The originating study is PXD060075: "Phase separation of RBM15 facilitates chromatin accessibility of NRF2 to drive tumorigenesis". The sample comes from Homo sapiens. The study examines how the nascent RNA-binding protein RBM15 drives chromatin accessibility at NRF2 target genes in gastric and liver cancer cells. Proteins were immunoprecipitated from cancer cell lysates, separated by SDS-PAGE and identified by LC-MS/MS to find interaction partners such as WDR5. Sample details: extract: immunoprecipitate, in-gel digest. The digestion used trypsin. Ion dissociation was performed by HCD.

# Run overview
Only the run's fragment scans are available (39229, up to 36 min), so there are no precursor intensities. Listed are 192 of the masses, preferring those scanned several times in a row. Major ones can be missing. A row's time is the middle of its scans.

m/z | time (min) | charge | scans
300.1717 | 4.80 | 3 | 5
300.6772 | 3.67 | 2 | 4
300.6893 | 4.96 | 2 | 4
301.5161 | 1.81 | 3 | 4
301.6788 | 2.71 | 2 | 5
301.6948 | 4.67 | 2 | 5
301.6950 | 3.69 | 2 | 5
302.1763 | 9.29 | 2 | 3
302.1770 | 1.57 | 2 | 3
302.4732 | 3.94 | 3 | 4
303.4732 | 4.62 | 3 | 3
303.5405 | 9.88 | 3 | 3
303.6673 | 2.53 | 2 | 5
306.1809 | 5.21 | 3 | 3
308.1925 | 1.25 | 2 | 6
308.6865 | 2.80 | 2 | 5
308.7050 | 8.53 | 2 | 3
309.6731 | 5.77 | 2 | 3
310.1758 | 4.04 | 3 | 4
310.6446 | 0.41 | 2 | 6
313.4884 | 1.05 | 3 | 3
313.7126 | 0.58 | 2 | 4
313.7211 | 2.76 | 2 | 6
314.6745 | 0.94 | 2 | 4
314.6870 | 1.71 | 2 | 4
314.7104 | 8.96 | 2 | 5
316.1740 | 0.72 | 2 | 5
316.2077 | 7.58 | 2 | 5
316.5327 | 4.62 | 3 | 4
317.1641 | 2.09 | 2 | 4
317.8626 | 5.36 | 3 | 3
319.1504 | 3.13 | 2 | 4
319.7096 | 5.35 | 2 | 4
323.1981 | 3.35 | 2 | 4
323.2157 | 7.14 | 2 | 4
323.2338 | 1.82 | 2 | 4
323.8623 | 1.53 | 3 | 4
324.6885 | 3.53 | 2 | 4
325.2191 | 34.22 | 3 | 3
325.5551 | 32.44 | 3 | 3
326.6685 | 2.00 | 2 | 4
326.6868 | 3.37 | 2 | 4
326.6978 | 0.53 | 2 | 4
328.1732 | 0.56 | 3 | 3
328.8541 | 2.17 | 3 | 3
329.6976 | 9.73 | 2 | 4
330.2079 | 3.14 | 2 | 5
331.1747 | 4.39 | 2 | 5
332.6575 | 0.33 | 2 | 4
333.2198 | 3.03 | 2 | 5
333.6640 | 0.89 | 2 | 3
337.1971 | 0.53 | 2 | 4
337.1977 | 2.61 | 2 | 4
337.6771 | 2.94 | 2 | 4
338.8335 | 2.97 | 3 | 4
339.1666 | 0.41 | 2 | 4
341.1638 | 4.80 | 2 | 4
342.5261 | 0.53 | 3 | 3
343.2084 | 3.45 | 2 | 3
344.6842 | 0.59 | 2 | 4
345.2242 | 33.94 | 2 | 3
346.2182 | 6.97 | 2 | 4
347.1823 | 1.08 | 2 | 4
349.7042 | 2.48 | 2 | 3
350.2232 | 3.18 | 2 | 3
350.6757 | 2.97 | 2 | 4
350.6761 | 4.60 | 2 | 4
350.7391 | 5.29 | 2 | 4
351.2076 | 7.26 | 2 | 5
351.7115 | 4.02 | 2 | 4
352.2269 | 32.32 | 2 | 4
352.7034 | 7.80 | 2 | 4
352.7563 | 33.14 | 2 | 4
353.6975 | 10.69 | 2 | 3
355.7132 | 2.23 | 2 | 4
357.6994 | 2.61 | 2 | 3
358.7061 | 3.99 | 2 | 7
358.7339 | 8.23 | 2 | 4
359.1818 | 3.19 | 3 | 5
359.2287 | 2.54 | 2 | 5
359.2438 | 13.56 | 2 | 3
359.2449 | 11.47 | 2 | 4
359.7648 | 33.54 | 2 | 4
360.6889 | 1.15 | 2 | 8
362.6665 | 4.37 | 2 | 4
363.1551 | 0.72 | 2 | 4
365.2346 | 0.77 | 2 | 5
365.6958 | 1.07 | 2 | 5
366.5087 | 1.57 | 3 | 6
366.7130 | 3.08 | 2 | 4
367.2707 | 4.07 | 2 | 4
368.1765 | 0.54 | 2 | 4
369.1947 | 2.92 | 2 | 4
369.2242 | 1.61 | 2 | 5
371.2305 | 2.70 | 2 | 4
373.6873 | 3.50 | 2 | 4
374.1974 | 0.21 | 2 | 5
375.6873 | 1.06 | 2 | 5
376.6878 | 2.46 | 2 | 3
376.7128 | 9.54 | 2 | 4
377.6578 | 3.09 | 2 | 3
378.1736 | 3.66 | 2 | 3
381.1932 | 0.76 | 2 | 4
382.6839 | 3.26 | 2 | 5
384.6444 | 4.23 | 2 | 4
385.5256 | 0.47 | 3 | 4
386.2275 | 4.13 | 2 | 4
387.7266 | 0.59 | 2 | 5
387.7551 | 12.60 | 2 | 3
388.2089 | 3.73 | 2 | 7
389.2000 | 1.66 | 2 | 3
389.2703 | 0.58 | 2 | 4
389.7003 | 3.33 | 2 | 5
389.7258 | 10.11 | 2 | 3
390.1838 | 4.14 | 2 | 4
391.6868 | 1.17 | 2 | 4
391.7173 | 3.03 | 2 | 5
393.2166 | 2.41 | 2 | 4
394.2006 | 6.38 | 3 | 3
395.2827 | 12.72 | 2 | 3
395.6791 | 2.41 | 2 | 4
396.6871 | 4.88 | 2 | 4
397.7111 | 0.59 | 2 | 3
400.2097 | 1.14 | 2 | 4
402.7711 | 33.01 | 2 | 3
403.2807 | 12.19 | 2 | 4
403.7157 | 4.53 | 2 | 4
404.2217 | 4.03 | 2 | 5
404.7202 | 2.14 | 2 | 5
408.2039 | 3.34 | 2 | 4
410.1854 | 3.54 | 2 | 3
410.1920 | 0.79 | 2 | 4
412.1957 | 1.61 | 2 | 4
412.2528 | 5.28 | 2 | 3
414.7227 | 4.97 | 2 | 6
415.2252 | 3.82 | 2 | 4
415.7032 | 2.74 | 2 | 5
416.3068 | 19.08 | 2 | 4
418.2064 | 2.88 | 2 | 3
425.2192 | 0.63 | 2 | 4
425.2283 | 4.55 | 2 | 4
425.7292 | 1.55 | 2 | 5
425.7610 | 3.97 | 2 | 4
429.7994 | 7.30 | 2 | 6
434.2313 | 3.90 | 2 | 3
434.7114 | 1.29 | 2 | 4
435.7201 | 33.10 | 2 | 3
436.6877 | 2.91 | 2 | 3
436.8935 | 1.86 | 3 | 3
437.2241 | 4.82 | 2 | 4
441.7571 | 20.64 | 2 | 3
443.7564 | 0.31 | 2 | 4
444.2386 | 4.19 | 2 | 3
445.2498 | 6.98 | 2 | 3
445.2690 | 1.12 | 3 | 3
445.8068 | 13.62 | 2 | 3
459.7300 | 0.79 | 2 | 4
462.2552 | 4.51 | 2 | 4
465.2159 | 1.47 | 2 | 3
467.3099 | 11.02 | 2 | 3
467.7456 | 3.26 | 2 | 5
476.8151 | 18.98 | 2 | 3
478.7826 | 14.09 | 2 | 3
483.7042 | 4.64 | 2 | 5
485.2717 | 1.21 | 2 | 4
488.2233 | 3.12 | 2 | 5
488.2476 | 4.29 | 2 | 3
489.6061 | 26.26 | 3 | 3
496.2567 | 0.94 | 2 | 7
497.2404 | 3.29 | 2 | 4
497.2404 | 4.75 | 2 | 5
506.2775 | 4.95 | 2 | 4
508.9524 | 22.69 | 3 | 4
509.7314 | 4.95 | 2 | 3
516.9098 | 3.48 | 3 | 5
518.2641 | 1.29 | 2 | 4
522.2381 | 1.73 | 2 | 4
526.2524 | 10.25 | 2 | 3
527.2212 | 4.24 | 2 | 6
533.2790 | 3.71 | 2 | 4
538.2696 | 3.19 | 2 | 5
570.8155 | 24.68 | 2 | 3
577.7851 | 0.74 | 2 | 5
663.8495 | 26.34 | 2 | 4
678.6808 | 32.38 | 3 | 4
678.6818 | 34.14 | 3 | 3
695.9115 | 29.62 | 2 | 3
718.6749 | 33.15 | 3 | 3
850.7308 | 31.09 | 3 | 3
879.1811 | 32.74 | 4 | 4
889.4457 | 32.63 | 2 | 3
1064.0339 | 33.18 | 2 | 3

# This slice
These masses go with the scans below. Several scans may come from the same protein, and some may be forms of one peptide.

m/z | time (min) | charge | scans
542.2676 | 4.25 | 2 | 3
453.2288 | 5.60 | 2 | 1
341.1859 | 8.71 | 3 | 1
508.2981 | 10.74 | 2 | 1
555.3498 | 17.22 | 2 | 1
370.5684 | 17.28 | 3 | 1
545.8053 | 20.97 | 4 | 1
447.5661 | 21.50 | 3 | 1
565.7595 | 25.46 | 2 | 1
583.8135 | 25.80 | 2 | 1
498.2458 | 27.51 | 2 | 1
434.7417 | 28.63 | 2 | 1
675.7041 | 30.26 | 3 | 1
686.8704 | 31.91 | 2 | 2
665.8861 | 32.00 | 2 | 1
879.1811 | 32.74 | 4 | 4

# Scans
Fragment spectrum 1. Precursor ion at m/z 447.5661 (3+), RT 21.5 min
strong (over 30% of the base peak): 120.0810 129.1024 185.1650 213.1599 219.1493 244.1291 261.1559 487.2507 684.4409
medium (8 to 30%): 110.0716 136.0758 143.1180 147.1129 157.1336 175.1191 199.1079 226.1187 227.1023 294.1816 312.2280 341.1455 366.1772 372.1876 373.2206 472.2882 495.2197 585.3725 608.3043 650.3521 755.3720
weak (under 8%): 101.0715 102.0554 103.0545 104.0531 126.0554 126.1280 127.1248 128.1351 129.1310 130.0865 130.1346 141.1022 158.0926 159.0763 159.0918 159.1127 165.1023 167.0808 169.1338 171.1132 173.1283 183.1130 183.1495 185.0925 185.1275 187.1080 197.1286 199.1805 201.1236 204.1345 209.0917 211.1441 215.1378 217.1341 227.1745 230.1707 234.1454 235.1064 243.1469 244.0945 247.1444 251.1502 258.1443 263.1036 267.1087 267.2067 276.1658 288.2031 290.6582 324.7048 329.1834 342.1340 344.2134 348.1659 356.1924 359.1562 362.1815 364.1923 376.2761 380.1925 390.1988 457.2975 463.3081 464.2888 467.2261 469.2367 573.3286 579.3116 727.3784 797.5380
Candidate peptides:
- DIHELFVPENK (0.99)
Protein: Bifunctional 3'-phosphoadenosine 5'-phosphosulfate synthase 2 (PAPSS2, O95340)
Peak labels: 102.0554 -> imm(E), 110.0716 -> imm(H), 120.0810 -> imm(F), 129.1024 -> y1-H2O, 130.0865 -> y1-NH3, 147.1129 -> y1, 201.1236 -> a2, 243.1469 -> y2-H2O, 244.1291 -> y4 2+, 261.1559 -> y2, 341.1455 -> int(PEN), 348.1659 -> b3-H2O, 362.1815 -> int(IHE-H2O), 366.1772 -> b3, 372.1876 -> y3-H2O, 380.1925 -> int(IHE), 390.1988 -> y3, 467.2261 -> a4, 469.2367 -> y4-H2O, 487.2507 -> y4, 495.2197 -> b4, 608.3043 -> b5, 727.3784 -> a6, 755.3720 -> b6

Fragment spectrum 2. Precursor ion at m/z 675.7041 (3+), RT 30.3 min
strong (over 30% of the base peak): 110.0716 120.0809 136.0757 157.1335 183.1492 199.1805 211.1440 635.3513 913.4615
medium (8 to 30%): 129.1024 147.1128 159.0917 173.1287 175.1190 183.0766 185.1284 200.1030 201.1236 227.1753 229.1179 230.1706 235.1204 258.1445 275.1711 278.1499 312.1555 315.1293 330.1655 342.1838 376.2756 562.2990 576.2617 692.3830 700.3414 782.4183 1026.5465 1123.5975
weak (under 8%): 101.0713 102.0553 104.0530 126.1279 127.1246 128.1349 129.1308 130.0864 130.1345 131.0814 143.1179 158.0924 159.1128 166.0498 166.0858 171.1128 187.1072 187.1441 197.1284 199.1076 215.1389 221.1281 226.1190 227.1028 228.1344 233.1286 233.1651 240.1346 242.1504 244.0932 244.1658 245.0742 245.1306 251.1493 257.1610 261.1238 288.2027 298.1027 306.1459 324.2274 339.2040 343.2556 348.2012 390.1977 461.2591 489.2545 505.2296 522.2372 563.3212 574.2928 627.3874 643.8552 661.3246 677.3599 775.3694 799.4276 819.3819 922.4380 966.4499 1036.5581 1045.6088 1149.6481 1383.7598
Candidate peptides:
- AQDITLPHLC[Carbamidomethyl]SVLLAFAR (0.90)
Protein: FAST kinase domain-containing protein 4 (TBRG4, Q969Z0)
Peak labels: 101.0713 -> imm(Q), 110.0716 -> imm(H), 120.0809 -> imm(F), 158.0924 -> y1-NH3, 175.1190 -> y1, 183.0766 -> b2-NH3, 200.1030 -> b2, 298.1027 -> b3-NH3, 312.1555 -> int(DIT-H2O), 315.1293 -> b3, 330.1655 -> int(DIT), 348.2012 -> int(LPH), 643.8552 -> y11 2+, 692.3830 -> y12 2+, 1036.5581 -> y9, 1149.6481 -> y10, 1383.7598 -> y12

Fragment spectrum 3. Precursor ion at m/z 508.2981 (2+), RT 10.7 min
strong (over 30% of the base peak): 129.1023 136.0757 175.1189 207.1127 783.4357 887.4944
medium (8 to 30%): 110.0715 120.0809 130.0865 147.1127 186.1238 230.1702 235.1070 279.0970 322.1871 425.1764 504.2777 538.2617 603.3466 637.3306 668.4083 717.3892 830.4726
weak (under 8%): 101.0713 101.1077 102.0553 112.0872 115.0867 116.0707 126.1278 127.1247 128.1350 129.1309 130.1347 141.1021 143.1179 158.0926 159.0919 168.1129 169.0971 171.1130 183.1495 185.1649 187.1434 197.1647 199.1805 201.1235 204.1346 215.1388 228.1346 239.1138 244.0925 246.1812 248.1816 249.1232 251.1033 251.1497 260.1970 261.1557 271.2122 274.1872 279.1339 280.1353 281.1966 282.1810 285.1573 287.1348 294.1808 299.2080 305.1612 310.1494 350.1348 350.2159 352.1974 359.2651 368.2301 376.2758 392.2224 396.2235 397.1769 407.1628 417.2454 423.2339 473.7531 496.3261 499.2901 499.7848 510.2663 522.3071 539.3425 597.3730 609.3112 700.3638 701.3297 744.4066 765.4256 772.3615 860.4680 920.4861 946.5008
Candidate peptides:
- KKPGTSLER (0.75)
- GLKNQTQVK (0.05)
- another sequence or form (0.20)
Protein: CXXC-type zinc finger protein 4 (CXXC4, Q9H2H0), if the peptide is right
Peak labels for the leading candidate: 101.1077 -> a1, 102.0553 -> imm(E), 112.0872 -> imm(R-NH3), 158.0926 -> y1-NH3, 175.1189 -> y1, 287.1348 -> y2-NH3, 417.2454 -> y3, 499.2901 -> precursor-H2O 2+, 499.7848 -> precursor-NH3 2+, 504.2777 -> y4, 887.4944 -> y8

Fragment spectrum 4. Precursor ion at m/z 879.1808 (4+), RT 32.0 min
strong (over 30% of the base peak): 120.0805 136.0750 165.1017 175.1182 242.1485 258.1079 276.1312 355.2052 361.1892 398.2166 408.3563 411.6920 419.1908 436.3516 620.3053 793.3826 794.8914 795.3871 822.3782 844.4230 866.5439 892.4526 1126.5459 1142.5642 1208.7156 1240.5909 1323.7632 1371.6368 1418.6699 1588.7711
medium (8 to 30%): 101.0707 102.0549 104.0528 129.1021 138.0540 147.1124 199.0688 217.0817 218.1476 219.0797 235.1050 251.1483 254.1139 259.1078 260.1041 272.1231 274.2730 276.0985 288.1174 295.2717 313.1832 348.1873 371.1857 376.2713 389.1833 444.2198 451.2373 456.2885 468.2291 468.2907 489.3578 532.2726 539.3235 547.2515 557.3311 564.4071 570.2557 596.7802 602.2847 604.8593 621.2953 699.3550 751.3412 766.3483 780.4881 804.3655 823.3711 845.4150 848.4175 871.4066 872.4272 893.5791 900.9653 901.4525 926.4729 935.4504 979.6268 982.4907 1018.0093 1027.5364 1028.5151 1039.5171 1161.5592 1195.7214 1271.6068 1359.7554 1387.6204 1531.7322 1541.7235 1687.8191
Candidate peptides:
- FQSSAVMALQEASEAYLVGLFEDTNLC[Carbamidomethyl]AIHAK (0.99)
Protein: Histone H3.2 (H3C15, Q71DI3)
Peak labels: 101.0707 -> imm(Q), 102.0549 -> imm(E), 104.0528 -> imm(M), 120.0805 -> imm(F), 129.1021 -> y1-H2O, 136.0750 -> imm(Y), 147.1124 -> y1, 218.1476 -> y2, 259.1078 -> b2-NH3, 276.1312 -> b2, 288.1174 -> int(EAS), 313.1832 -> int(ALQ), 348.1873 -> int(AYL), 355.2052 -> y3, 389.1833 -> int(SAVM), 398.2166 -> y7-NH3 2+, 468.2907 -> y4, 539.3235 -> y5, 602.2847 -> b6-H2O, 620.3053 -> b6, 699.3550 -> y6, 751.3412 -> b7, 794.8914 -> y14 2+, 795.3871 -> y14 2+ isotope, 804.3655 -> b8-H2O, 822.3782 -> b8, 844.4230 -> y15 2+, 892.4526 -> y16-NH3 2+, 900.9653 -> y16 2+, 926.4729 -> y8, 935.4504 -> b9, 982.4907 -> y17 2+, 1018.0093 -> y18 2+, 1027.5364 -> y9, 1142.5642 -> y10, 1161.5592 -> y21 2+, 1271.6068 -> y11, 1418.6699 -> y12, 1531.7322 -> y13, 1588.7711 -> y14, 1687.8191 -> y15

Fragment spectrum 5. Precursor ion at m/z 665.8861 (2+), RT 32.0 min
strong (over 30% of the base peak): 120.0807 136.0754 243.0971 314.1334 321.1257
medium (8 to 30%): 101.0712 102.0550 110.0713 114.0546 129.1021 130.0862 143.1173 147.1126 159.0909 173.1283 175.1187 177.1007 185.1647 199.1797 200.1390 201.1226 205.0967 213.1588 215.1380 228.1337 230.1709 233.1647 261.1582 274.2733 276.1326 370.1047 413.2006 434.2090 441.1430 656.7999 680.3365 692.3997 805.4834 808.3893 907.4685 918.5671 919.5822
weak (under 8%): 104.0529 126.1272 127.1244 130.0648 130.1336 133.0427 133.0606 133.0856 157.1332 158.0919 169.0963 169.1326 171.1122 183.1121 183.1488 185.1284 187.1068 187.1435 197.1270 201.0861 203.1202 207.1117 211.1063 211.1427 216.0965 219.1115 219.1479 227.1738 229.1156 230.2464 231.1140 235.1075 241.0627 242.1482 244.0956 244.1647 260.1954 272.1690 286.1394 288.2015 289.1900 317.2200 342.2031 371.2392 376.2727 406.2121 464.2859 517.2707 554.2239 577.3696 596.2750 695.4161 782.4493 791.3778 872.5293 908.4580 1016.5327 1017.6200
Candidate peptides:
- [Acetyl]-AEAVLIDLFGLK (0.99)
Protein: Purine nucleoside phosphorylase LACC1 (LACC1, Q8IV20)
Peak labels: 102.0550 -> imm(E), 114.0546 -> b1, 120.0807 -> imm(F), 129.1021 -> y1-H2O, 130.0862 -> y1-NH3, 147.1126 -> y1, 243.0971 -> b2, 260.1954 -> y2, 286.1394 -> a3, 314.1334 -> b3, 317.2200 -> y3, 342.2031 -> int(LID), 413.2006 -> b4, 464.2859 -> y4, 577.3696 -> y5, 692.3997 -> y6, 805.4834 -> y7, 918.5671 -> y8, 1017.6200 -> y9

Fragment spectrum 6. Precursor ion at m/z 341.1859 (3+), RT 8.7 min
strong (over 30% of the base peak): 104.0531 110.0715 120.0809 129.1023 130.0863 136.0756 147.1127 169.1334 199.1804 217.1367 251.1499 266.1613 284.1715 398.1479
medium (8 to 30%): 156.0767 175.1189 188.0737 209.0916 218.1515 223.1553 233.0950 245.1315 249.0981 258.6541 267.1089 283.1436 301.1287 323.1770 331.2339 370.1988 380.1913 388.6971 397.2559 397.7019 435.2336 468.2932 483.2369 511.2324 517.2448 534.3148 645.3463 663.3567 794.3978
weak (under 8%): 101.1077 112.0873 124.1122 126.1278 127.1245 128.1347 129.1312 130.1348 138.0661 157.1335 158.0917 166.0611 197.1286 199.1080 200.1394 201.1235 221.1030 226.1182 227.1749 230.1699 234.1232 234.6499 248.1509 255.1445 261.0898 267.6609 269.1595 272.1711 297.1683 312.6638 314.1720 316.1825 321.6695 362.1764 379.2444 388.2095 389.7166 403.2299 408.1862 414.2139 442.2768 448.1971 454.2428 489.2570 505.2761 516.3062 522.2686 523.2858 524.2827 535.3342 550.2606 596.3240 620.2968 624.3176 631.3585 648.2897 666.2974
Candidate peptides:
- DKFYHLAK (0.99)
Protein: pre-rRNA 2'-O-ribose RNA methyltransferase FTSJ3 (FTSJ3, Q8IY81)
Peak labels: 101.1077 -> imm(K), 110.0715 -> imm(H), 120.0809 -> imm(F), 129.1023 -> y1-H2O, 130.0863 -> y1-NH3, 136.0756 -> imm(Y), 147.1127 -> y1, 200.1394 -> y2-H2O, 201.1235 -> y2-NH3, 218.1515 -> y2, 226.1182 -> b2-H2O, 234.6499 -> y4 2+, 316.1825 -> y5 2+, 331.2339 -> y3, 389.7166 -> y6 2+, 414.2139 -> int(YHL), 448.1971 -> int(FYH), 468.2932 -> y4, 631.3585 -> y5
Likely interfering peptide: ILMEHIHK (3+, m/z 340.86): 227.1749 -> b2, 284.1715 -> y2, 397.2559 -> y3, 534.3148 -> y4, 624.3176 -> b5, 663.3567 -> y5, 794.3978 -> y6

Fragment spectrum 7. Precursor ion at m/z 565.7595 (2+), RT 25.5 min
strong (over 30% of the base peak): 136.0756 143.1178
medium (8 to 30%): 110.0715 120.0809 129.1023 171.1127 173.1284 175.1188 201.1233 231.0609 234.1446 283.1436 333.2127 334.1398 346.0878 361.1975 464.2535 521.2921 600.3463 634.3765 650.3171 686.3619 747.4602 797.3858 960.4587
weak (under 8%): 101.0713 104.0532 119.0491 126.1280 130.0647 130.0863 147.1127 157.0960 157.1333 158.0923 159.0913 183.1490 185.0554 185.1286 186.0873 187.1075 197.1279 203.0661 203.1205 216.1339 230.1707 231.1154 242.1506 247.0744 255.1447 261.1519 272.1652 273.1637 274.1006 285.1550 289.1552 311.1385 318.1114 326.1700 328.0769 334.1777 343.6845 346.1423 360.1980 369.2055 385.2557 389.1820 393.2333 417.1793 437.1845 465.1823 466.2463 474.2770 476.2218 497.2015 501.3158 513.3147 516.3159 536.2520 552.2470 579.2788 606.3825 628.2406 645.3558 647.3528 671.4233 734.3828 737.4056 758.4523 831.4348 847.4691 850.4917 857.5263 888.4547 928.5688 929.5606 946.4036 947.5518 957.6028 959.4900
Candidate peptides:
- DDDVPLDWR (0.90)
Protein: Bifunctional 3'-phosphoadenosine 5'-phosphosulfate synthase 2 (PAPSS2, O95340)
Peak labels: 158.0923 -> y1-NH3, 159.0913 -> imm(W), 175.1188 -> y1, 203.0661 -> a2, 231.0609 -> b2, 328.0769 -> b3-H2O, 343.6845 -> y5 2+, 346.0878 -> b3, 361.1975 -> y2, 476.2218 -> y3, 686.3619 -> y5
Likely interfering peptide: GIYFADMVSK (2+, m/z 565.78): 147.1127 -> y1, 171.1127 -> b2, 234.1446 -> y2, 333.2127 -> y3, 334.1777 -> b3, 464.2535 -> y4, 579.2788 -> y5, 650.3171 -> y6, 797.3858 -> y7

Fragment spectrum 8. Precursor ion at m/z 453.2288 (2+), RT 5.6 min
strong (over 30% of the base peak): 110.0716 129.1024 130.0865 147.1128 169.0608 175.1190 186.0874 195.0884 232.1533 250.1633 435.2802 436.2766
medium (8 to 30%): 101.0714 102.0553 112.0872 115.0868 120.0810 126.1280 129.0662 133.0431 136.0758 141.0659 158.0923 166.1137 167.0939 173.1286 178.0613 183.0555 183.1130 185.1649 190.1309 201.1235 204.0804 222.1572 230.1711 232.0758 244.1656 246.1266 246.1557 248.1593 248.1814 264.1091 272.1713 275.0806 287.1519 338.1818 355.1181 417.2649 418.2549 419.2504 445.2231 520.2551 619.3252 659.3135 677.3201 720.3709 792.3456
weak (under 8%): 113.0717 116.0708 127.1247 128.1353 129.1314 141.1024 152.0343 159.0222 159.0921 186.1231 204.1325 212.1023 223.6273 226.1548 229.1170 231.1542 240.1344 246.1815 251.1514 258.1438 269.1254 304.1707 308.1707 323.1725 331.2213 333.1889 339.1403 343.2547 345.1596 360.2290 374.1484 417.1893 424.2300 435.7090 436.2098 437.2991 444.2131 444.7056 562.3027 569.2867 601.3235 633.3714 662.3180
Candidate peptides:
- GQTVC[Carbamidomethyl]NVK (0.90)
Protein: Nuclear pore complex protein Nup205 (NUP205, Q92621)
Peak labels: 101.0714 -> imm(Q), 129.1024 -> y1-H2O, 130.0865 -> y1-NH3, 133.0431 -> imm(C(cam)), 147.1128 -> y1, 158.0923 -> a2, 169.0608 -> b2-NH3, 186.0874 -> b2, 246.1815 -> y2, 269.1254 -> b3-H2O, 520.2551 -> y4, 619.3252 -> y5, 720.3709 -> y6

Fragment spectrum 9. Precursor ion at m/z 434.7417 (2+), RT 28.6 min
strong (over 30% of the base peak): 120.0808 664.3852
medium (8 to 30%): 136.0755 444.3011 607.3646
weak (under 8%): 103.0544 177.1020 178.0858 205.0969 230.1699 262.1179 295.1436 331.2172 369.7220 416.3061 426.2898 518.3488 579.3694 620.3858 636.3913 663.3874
Candidate peptides:
- YGGFLRR (0.75)
- another sequence or form (0.25)
Protein: Proenkephalin-B (PDYN, P01213), if the peptide is right
Peak labels: 120.0808 -> imm(F), 136.0755 -> imm(Y), 177.1020 -> int(GF-CO), 205.0969 -> int(GF), 262.1179 -> int(GGF), 331.2172 -> y2, 444.3011 -> y3

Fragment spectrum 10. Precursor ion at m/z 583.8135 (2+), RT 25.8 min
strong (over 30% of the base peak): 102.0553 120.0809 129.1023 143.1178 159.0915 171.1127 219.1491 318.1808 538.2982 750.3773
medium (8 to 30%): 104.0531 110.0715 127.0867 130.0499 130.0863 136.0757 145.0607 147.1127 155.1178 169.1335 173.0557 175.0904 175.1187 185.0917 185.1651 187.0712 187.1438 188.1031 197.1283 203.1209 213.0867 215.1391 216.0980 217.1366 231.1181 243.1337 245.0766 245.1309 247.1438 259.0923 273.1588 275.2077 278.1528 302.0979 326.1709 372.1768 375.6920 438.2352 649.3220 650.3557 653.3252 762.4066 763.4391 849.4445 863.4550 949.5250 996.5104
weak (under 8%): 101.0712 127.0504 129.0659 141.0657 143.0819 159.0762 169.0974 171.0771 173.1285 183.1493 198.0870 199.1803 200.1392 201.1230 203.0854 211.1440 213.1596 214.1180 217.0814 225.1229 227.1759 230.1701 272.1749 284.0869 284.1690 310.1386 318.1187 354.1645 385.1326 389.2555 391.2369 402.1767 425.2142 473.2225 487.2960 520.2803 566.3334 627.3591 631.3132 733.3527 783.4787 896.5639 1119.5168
Candidate peptides:
- AVFVPDIYSR (0.99)
Protein: E3 UFM1-protein ligase 1 (UFL1, O94874)
Peak labels: 120.0809 -> imm(F), 136.0757 -> imm(Y), 143.1178 -> a2, 171.1127 -> b2, 175.1187 -> y1, 318.1808 -> b3, 326.1709 -> int(PDI), 375.6920 -> y6 2+, 425.2142 -> y3, 538.2982 -> y4, 653.3252 -> y5, 733.3527 -> y6-NH3, 750.3773 -> y6, 849.4445 -> y7, 996.5104 -> y8
Likely interfering peptide: DGETLEELMK (2+, m/z 582.78): 147.1127 -> y1, 173.0557 -> b2, 278.1528 -> y2, 302.0979 -> b3, 391.2369 -> y3, 520.2803 -> y4, 649.3220 -> y5, 762.4066 -> y6, 863.4550 -> y7

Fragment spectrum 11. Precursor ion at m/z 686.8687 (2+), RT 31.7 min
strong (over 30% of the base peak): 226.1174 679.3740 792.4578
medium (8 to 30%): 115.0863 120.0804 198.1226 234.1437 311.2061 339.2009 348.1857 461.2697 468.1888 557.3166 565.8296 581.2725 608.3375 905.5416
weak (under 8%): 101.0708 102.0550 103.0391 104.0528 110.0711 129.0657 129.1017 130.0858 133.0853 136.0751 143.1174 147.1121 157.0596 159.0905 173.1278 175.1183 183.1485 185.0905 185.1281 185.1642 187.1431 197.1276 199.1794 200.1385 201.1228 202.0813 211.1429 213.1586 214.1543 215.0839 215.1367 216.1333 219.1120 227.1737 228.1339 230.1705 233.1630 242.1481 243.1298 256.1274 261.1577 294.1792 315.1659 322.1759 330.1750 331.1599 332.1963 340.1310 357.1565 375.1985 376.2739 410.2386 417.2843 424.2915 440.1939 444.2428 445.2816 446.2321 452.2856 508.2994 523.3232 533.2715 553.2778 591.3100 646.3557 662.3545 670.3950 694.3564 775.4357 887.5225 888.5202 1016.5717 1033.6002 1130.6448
Candidate peptides:
- C[Pyro-carbamidomethyl]VPQIIAFLNSK (0.75)
- another sequence or form (0.25)
Protein: E3 UFM1-protein ligase 1 (UFL1, O94874), if the peptide is right
Peak labels: 101.0708 -> imm(Q), 120.0804 -> imm(F), 129.1017 -> y1-H2O, 130.0858 -> y1-NH3, 147.1121 -> y1, 185.1281 -> int(IA), 197.1276 -> int(VP), 198.1226 -> int(PQ-CO), 199.1794 -> int(II-CO), 200.1385 -> int(LN-CO), 202.0813 -> int(NS), 214.1543 -> int(QI-CO), 215.0839 -> a2, 216.1333 -> y2-H2O, 219.1120 -> int(AF), 226.1174 -> int(PQ), 227.1737 -> int(II), 228.1339 -> int(LN), 233.1630 -> int(FL-CO), 234.1437 -> y2, 242.1481 -> int(QI), 261.1577 -> int(FL), 315.1659 -> int(LNS), 330.1750 -> y3-H2O, 331.1599 -> y3-NH3, 332.1963 -> int(IAF), 339.2009 -> int(PQI), 340.1310 -> b3, 348.1857 -> y3, 375.1985 -> int(FLN), 440.1939 -> a4, 444.2428 -> y4-NH3, 445.2816 -> int(IIAF), 452.2856 -> int(PQII), 461.2697 -> y4, 468.1888 -> b4, 508.2994 -> y9-H2O 2+, 523.3232 -> int(PQIIA), 553.2778 -> a5, 557.3166 -> y10-NH3 2+, 565.8296 -> y10 2+, 581.2725 -> b5, 591.3100 -> y5-NH3, 608.3375 -> y5, 662.3545 -> y6-NH3, 679.3740 -> y6, 694.3564 -> b6, 775.4357 -> y7-NH3, 792.4578 -> y7, 887.5225 -> y8-H2O, 888.5202 -> y8-NH3, 905.5416 -> y8, 1016.5717 -> y9-NH3, 1033.6002 -> y9, 1130.6448 -> y10

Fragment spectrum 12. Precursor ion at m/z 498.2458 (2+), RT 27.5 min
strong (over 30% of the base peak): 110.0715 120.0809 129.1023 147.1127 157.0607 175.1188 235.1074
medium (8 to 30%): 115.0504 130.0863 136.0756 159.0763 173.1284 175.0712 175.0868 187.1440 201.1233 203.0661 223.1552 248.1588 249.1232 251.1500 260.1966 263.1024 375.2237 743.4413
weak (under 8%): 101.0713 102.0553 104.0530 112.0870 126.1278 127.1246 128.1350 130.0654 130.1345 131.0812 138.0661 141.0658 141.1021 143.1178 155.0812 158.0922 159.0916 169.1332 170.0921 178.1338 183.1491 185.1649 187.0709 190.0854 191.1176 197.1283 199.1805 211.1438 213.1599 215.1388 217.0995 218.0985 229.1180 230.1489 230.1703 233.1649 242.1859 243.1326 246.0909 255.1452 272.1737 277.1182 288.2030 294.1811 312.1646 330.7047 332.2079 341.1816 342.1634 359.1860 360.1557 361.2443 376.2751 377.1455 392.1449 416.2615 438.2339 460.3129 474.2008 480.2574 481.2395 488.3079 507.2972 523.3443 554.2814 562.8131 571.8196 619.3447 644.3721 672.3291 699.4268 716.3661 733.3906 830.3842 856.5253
Candidate peptides:
- DFNMIDLK (0.99)
Protein: DNA-directed RNA polymerase I subunit RPA1 (POLR1A, O95602)
Peak labels: 104.0530 -> imm(M), 120.0809 -> imm(F), 129.1023 -> y1-H2O, 130.0863 -> y1-NH3, 147.1127 -> y1, 235.1074 -> a2, 242.1859 -> y2-H2O, 260.1966 -> y2, 263.1024 -> b2, 360.1557 -> int(MID), 375.2237 -> y3, 377.1455 -> b3, 474.2008 -> int(NMID), 488.3079 -> y4, 619.3447 -> y5, 716.3661 -> y6-NH3, 733.3906 -> y6

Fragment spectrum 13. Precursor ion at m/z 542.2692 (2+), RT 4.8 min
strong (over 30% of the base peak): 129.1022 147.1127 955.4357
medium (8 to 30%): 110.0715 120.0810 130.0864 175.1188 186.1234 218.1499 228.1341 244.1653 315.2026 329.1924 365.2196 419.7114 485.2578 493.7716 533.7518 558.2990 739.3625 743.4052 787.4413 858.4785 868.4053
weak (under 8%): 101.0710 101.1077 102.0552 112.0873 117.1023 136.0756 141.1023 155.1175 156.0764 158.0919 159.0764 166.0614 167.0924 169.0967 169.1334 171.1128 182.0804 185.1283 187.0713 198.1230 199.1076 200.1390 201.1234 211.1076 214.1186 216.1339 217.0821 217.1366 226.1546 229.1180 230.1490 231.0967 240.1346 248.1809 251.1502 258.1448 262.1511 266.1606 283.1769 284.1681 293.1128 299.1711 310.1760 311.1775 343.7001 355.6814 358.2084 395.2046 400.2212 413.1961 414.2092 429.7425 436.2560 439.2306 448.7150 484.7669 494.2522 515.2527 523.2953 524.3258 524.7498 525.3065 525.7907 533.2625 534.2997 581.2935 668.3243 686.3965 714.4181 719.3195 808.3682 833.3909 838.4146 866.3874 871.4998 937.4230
Candidate peptides:
- KSEASSEFAK (0.99)
Protein: Pre-mRNA-splicing factor ATP-dependent RNA helicase PRP16 (DHX38, Q92620)
Peak labels: 101.1077 -> a1, 102.0552 -> imm(E), 120.0810 -> imm(F), 129.1022 -> y1-H2O, 130.0864 -> y1-NH3, 147.1127 -> y1, 198.1230 -> b2-H2O, 199.1076 -> b2-NH3, 200.1390 -> y2-H2O, 201.1234 -> y2-NH3, 216.1339 -> b2, 218.1499 -> y2, 365.2196 -> y3, 533.2625 -> precursor-H2O 2+, 533.7518 -> precursor-NH3 2+, 581.2935 -> y5, 668.3243 -> y6, 719.3195 -> b7, 739.3625 -> y7, 866.3874 -> b8, 868.4053 -> y8, 937.4230 -> b9, 955.4357 -> y9

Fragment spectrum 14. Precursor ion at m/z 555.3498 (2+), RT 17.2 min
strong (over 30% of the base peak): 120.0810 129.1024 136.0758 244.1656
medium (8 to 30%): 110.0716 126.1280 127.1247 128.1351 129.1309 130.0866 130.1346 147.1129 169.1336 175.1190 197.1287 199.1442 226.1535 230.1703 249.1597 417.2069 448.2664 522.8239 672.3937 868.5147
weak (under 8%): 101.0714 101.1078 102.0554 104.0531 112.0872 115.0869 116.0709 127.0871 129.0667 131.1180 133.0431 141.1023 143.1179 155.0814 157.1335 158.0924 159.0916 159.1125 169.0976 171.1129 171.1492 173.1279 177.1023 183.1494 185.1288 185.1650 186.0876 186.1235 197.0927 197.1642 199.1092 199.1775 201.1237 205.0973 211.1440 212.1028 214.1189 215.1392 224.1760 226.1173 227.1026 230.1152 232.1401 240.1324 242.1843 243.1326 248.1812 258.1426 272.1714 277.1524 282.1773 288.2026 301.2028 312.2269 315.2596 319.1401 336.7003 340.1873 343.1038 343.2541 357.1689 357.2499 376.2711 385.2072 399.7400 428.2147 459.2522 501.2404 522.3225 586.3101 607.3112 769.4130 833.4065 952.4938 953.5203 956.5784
Candidate peptides:
- KLPVPLESVK (0.90)
Protein: E3 SUMO-protein ligase RanBP2 (RANBP2, P49792) (or a close relative)
Peak labels: 101.1078 -> a1, 102.0554 -> imm(E), 129.1024 -> y1-H2O, 130.0866 -> y1-NH3, 147.1129 -> y1, 224.1760 -> b2-H2O, 242.1843 -> b2, 336.7003 -> y6 2+, 672.3937 -> y6, 868.5147 -> y8

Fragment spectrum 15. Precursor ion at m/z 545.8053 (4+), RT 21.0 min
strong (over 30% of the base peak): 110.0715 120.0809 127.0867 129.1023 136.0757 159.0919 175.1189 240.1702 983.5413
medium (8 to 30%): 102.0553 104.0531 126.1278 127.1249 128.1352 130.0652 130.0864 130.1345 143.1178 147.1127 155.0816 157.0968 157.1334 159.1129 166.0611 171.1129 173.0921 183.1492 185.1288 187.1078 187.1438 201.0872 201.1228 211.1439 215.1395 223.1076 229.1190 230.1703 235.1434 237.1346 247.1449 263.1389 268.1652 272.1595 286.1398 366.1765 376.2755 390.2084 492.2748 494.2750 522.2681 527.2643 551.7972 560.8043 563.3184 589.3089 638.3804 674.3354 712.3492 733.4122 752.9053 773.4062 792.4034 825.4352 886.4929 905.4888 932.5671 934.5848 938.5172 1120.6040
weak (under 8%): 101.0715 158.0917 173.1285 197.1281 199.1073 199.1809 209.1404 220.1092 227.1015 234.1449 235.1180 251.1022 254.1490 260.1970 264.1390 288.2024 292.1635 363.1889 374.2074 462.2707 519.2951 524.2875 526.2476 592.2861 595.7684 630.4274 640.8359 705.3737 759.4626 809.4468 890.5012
Candidate peptides:
- KYVATLGVEVHPLVFHTNR (0.99)
Protein: GTP-binding nuclear protein Ran (RAN, P62826)
Peak labels: 102.0553 -> imm(E), 110.0715 -> imm(H), 120.0809 -> imm(F), 136.0757 -> imm(Y), 158.0917 -> y1-NH3, 175.1189 -> y1, 254.1490 -> int(VAT-H2O), 264.1390 -> y4 2+, 272.1595 -> int(VAT), 286.1398 -> int(GVE), 292.1635 -> b2, 366.1765 -> int(EVH), 374.2074 -> y9 3+, 390.2084 -> y3, 462.2707 -> b4, 492.2748 -> y8 2+, 527.2643 -> y4, 551.7972 -> y9-H2O 2+, 560.8043 -> y9 2+, 563.3184 -> b5, 674.3354 -> y5, 752.9053 -> y13 2+, 773.4062 -> y6, 809.4468 -> y14 2+, 886.4929 -> y7, 983.5413 -> y8, 1120.6040 -> y9

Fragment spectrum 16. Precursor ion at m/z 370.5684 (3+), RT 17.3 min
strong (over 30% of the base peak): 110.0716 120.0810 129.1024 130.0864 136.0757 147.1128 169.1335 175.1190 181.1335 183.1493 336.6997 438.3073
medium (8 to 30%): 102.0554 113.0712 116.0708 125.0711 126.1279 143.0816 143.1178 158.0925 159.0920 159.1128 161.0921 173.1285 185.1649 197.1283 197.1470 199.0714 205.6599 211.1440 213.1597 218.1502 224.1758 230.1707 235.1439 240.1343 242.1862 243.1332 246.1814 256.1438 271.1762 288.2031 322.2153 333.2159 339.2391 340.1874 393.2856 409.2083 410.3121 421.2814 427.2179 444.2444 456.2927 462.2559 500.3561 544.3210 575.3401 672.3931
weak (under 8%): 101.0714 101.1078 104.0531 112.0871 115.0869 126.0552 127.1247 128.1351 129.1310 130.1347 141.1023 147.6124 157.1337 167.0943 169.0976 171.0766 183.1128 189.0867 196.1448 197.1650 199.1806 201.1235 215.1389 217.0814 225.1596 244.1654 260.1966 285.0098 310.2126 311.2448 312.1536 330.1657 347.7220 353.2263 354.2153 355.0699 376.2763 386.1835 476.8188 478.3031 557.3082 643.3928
The same neutral mass as scan 14, in a different charge state and at about the same time. Shared peaks include scan 14's b2, y1, y6 and y6 2+.
Candidate peptides:
- KLPVPLESVK (0.99)
Protein: E3 SUMO-protein ligase RanBP2 (RANBP2, P49792) (or a close relative)
Peak labels: 101.1078 -> a1, 102.0554 -> imm(E), 129.1024 -> y1-H2O, 130.0864 -> y1-NH3, 147.1128 -> y1, 211.1440 -> b4-NH3 2+, 224.1758 -> b2-H2O, 225.1596 -> b2-NH3, 242.1862 -> b2, 246.1814 -> y2, 310.2126 -> int(LPV), 311.2448 -> a3, 312.1536 -> int(LES-H2O), 322.2153 -> b3-NH3, 330.1657 -> int(LES), 333.2159 -> y3, 336.6997 -> y6 2+, 339.2391 -> b3, 340.1874 -> int(PLE), 410.3121 -> a4, 421.2814 -> b4-NH3, 427.2179 -> int(PLES), 438.3073 -> b4, 444.2444 -> y4-H2O, 462.2559 -> y4, 575.3401 -> y5, 672.3931 -> y6

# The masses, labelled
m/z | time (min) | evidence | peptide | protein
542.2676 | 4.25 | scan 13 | KSEASSEFAK | DHX38
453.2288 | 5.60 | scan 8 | GQTVC[Carbamidomethyl]NVK | NUP205
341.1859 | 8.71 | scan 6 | DKFYHLAK | FTSJ3
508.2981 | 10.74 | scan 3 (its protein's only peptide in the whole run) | KKPGTSLER (uncertain) | CXXC4, if the peptide is right (rests on one peptide)
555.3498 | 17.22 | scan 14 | KLPVPLESVK | RANBP2 (or a close relative)
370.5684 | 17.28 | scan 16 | KLPVPLESVK | RANBP2 (or a close relative)
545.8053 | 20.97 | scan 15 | KYVATLGVEVHPLVFHTNR | RAN
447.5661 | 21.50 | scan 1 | DIHELFVPENK | PAPSS2
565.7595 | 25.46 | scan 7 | DDDVPLDWR | PAPSS2
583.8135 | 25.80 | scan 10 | AVFVPDIYSR | UFL1
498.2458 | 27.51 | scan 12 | DFNMIDLK | POLR1A
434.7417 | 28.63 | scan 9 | YGGFLRR (uncertain) | PDYN, if the peptide is right
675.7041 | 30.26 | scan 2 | AQDITLPHLC[Carbamidomethyl]SVLLAFAR | TBRG4
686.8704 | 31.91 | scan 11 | C[Pyro-carbamidomethyl]VPQIIAFLNSK (uncertain) | UFL1, if the peptide is right
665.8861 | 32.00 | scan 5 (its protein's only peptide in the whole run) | [Acetyl]-AEAVLIDLFGLK | LACC1 (rests on one peptide)
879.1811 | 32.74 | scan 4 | FQSSAVMALQEASEAYLVGLFEDTNLC[Carbamidomethyl]AIHAK | H3C15

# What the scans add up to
- Scans 1 and 7: 2 peptides of Bifunctional 3'-phosphoadenosine 5'-phosphosulfate synthase 2 (PAPSS2, O95340). These scans cover residues 223-233 and 450-458 of its 614 residues.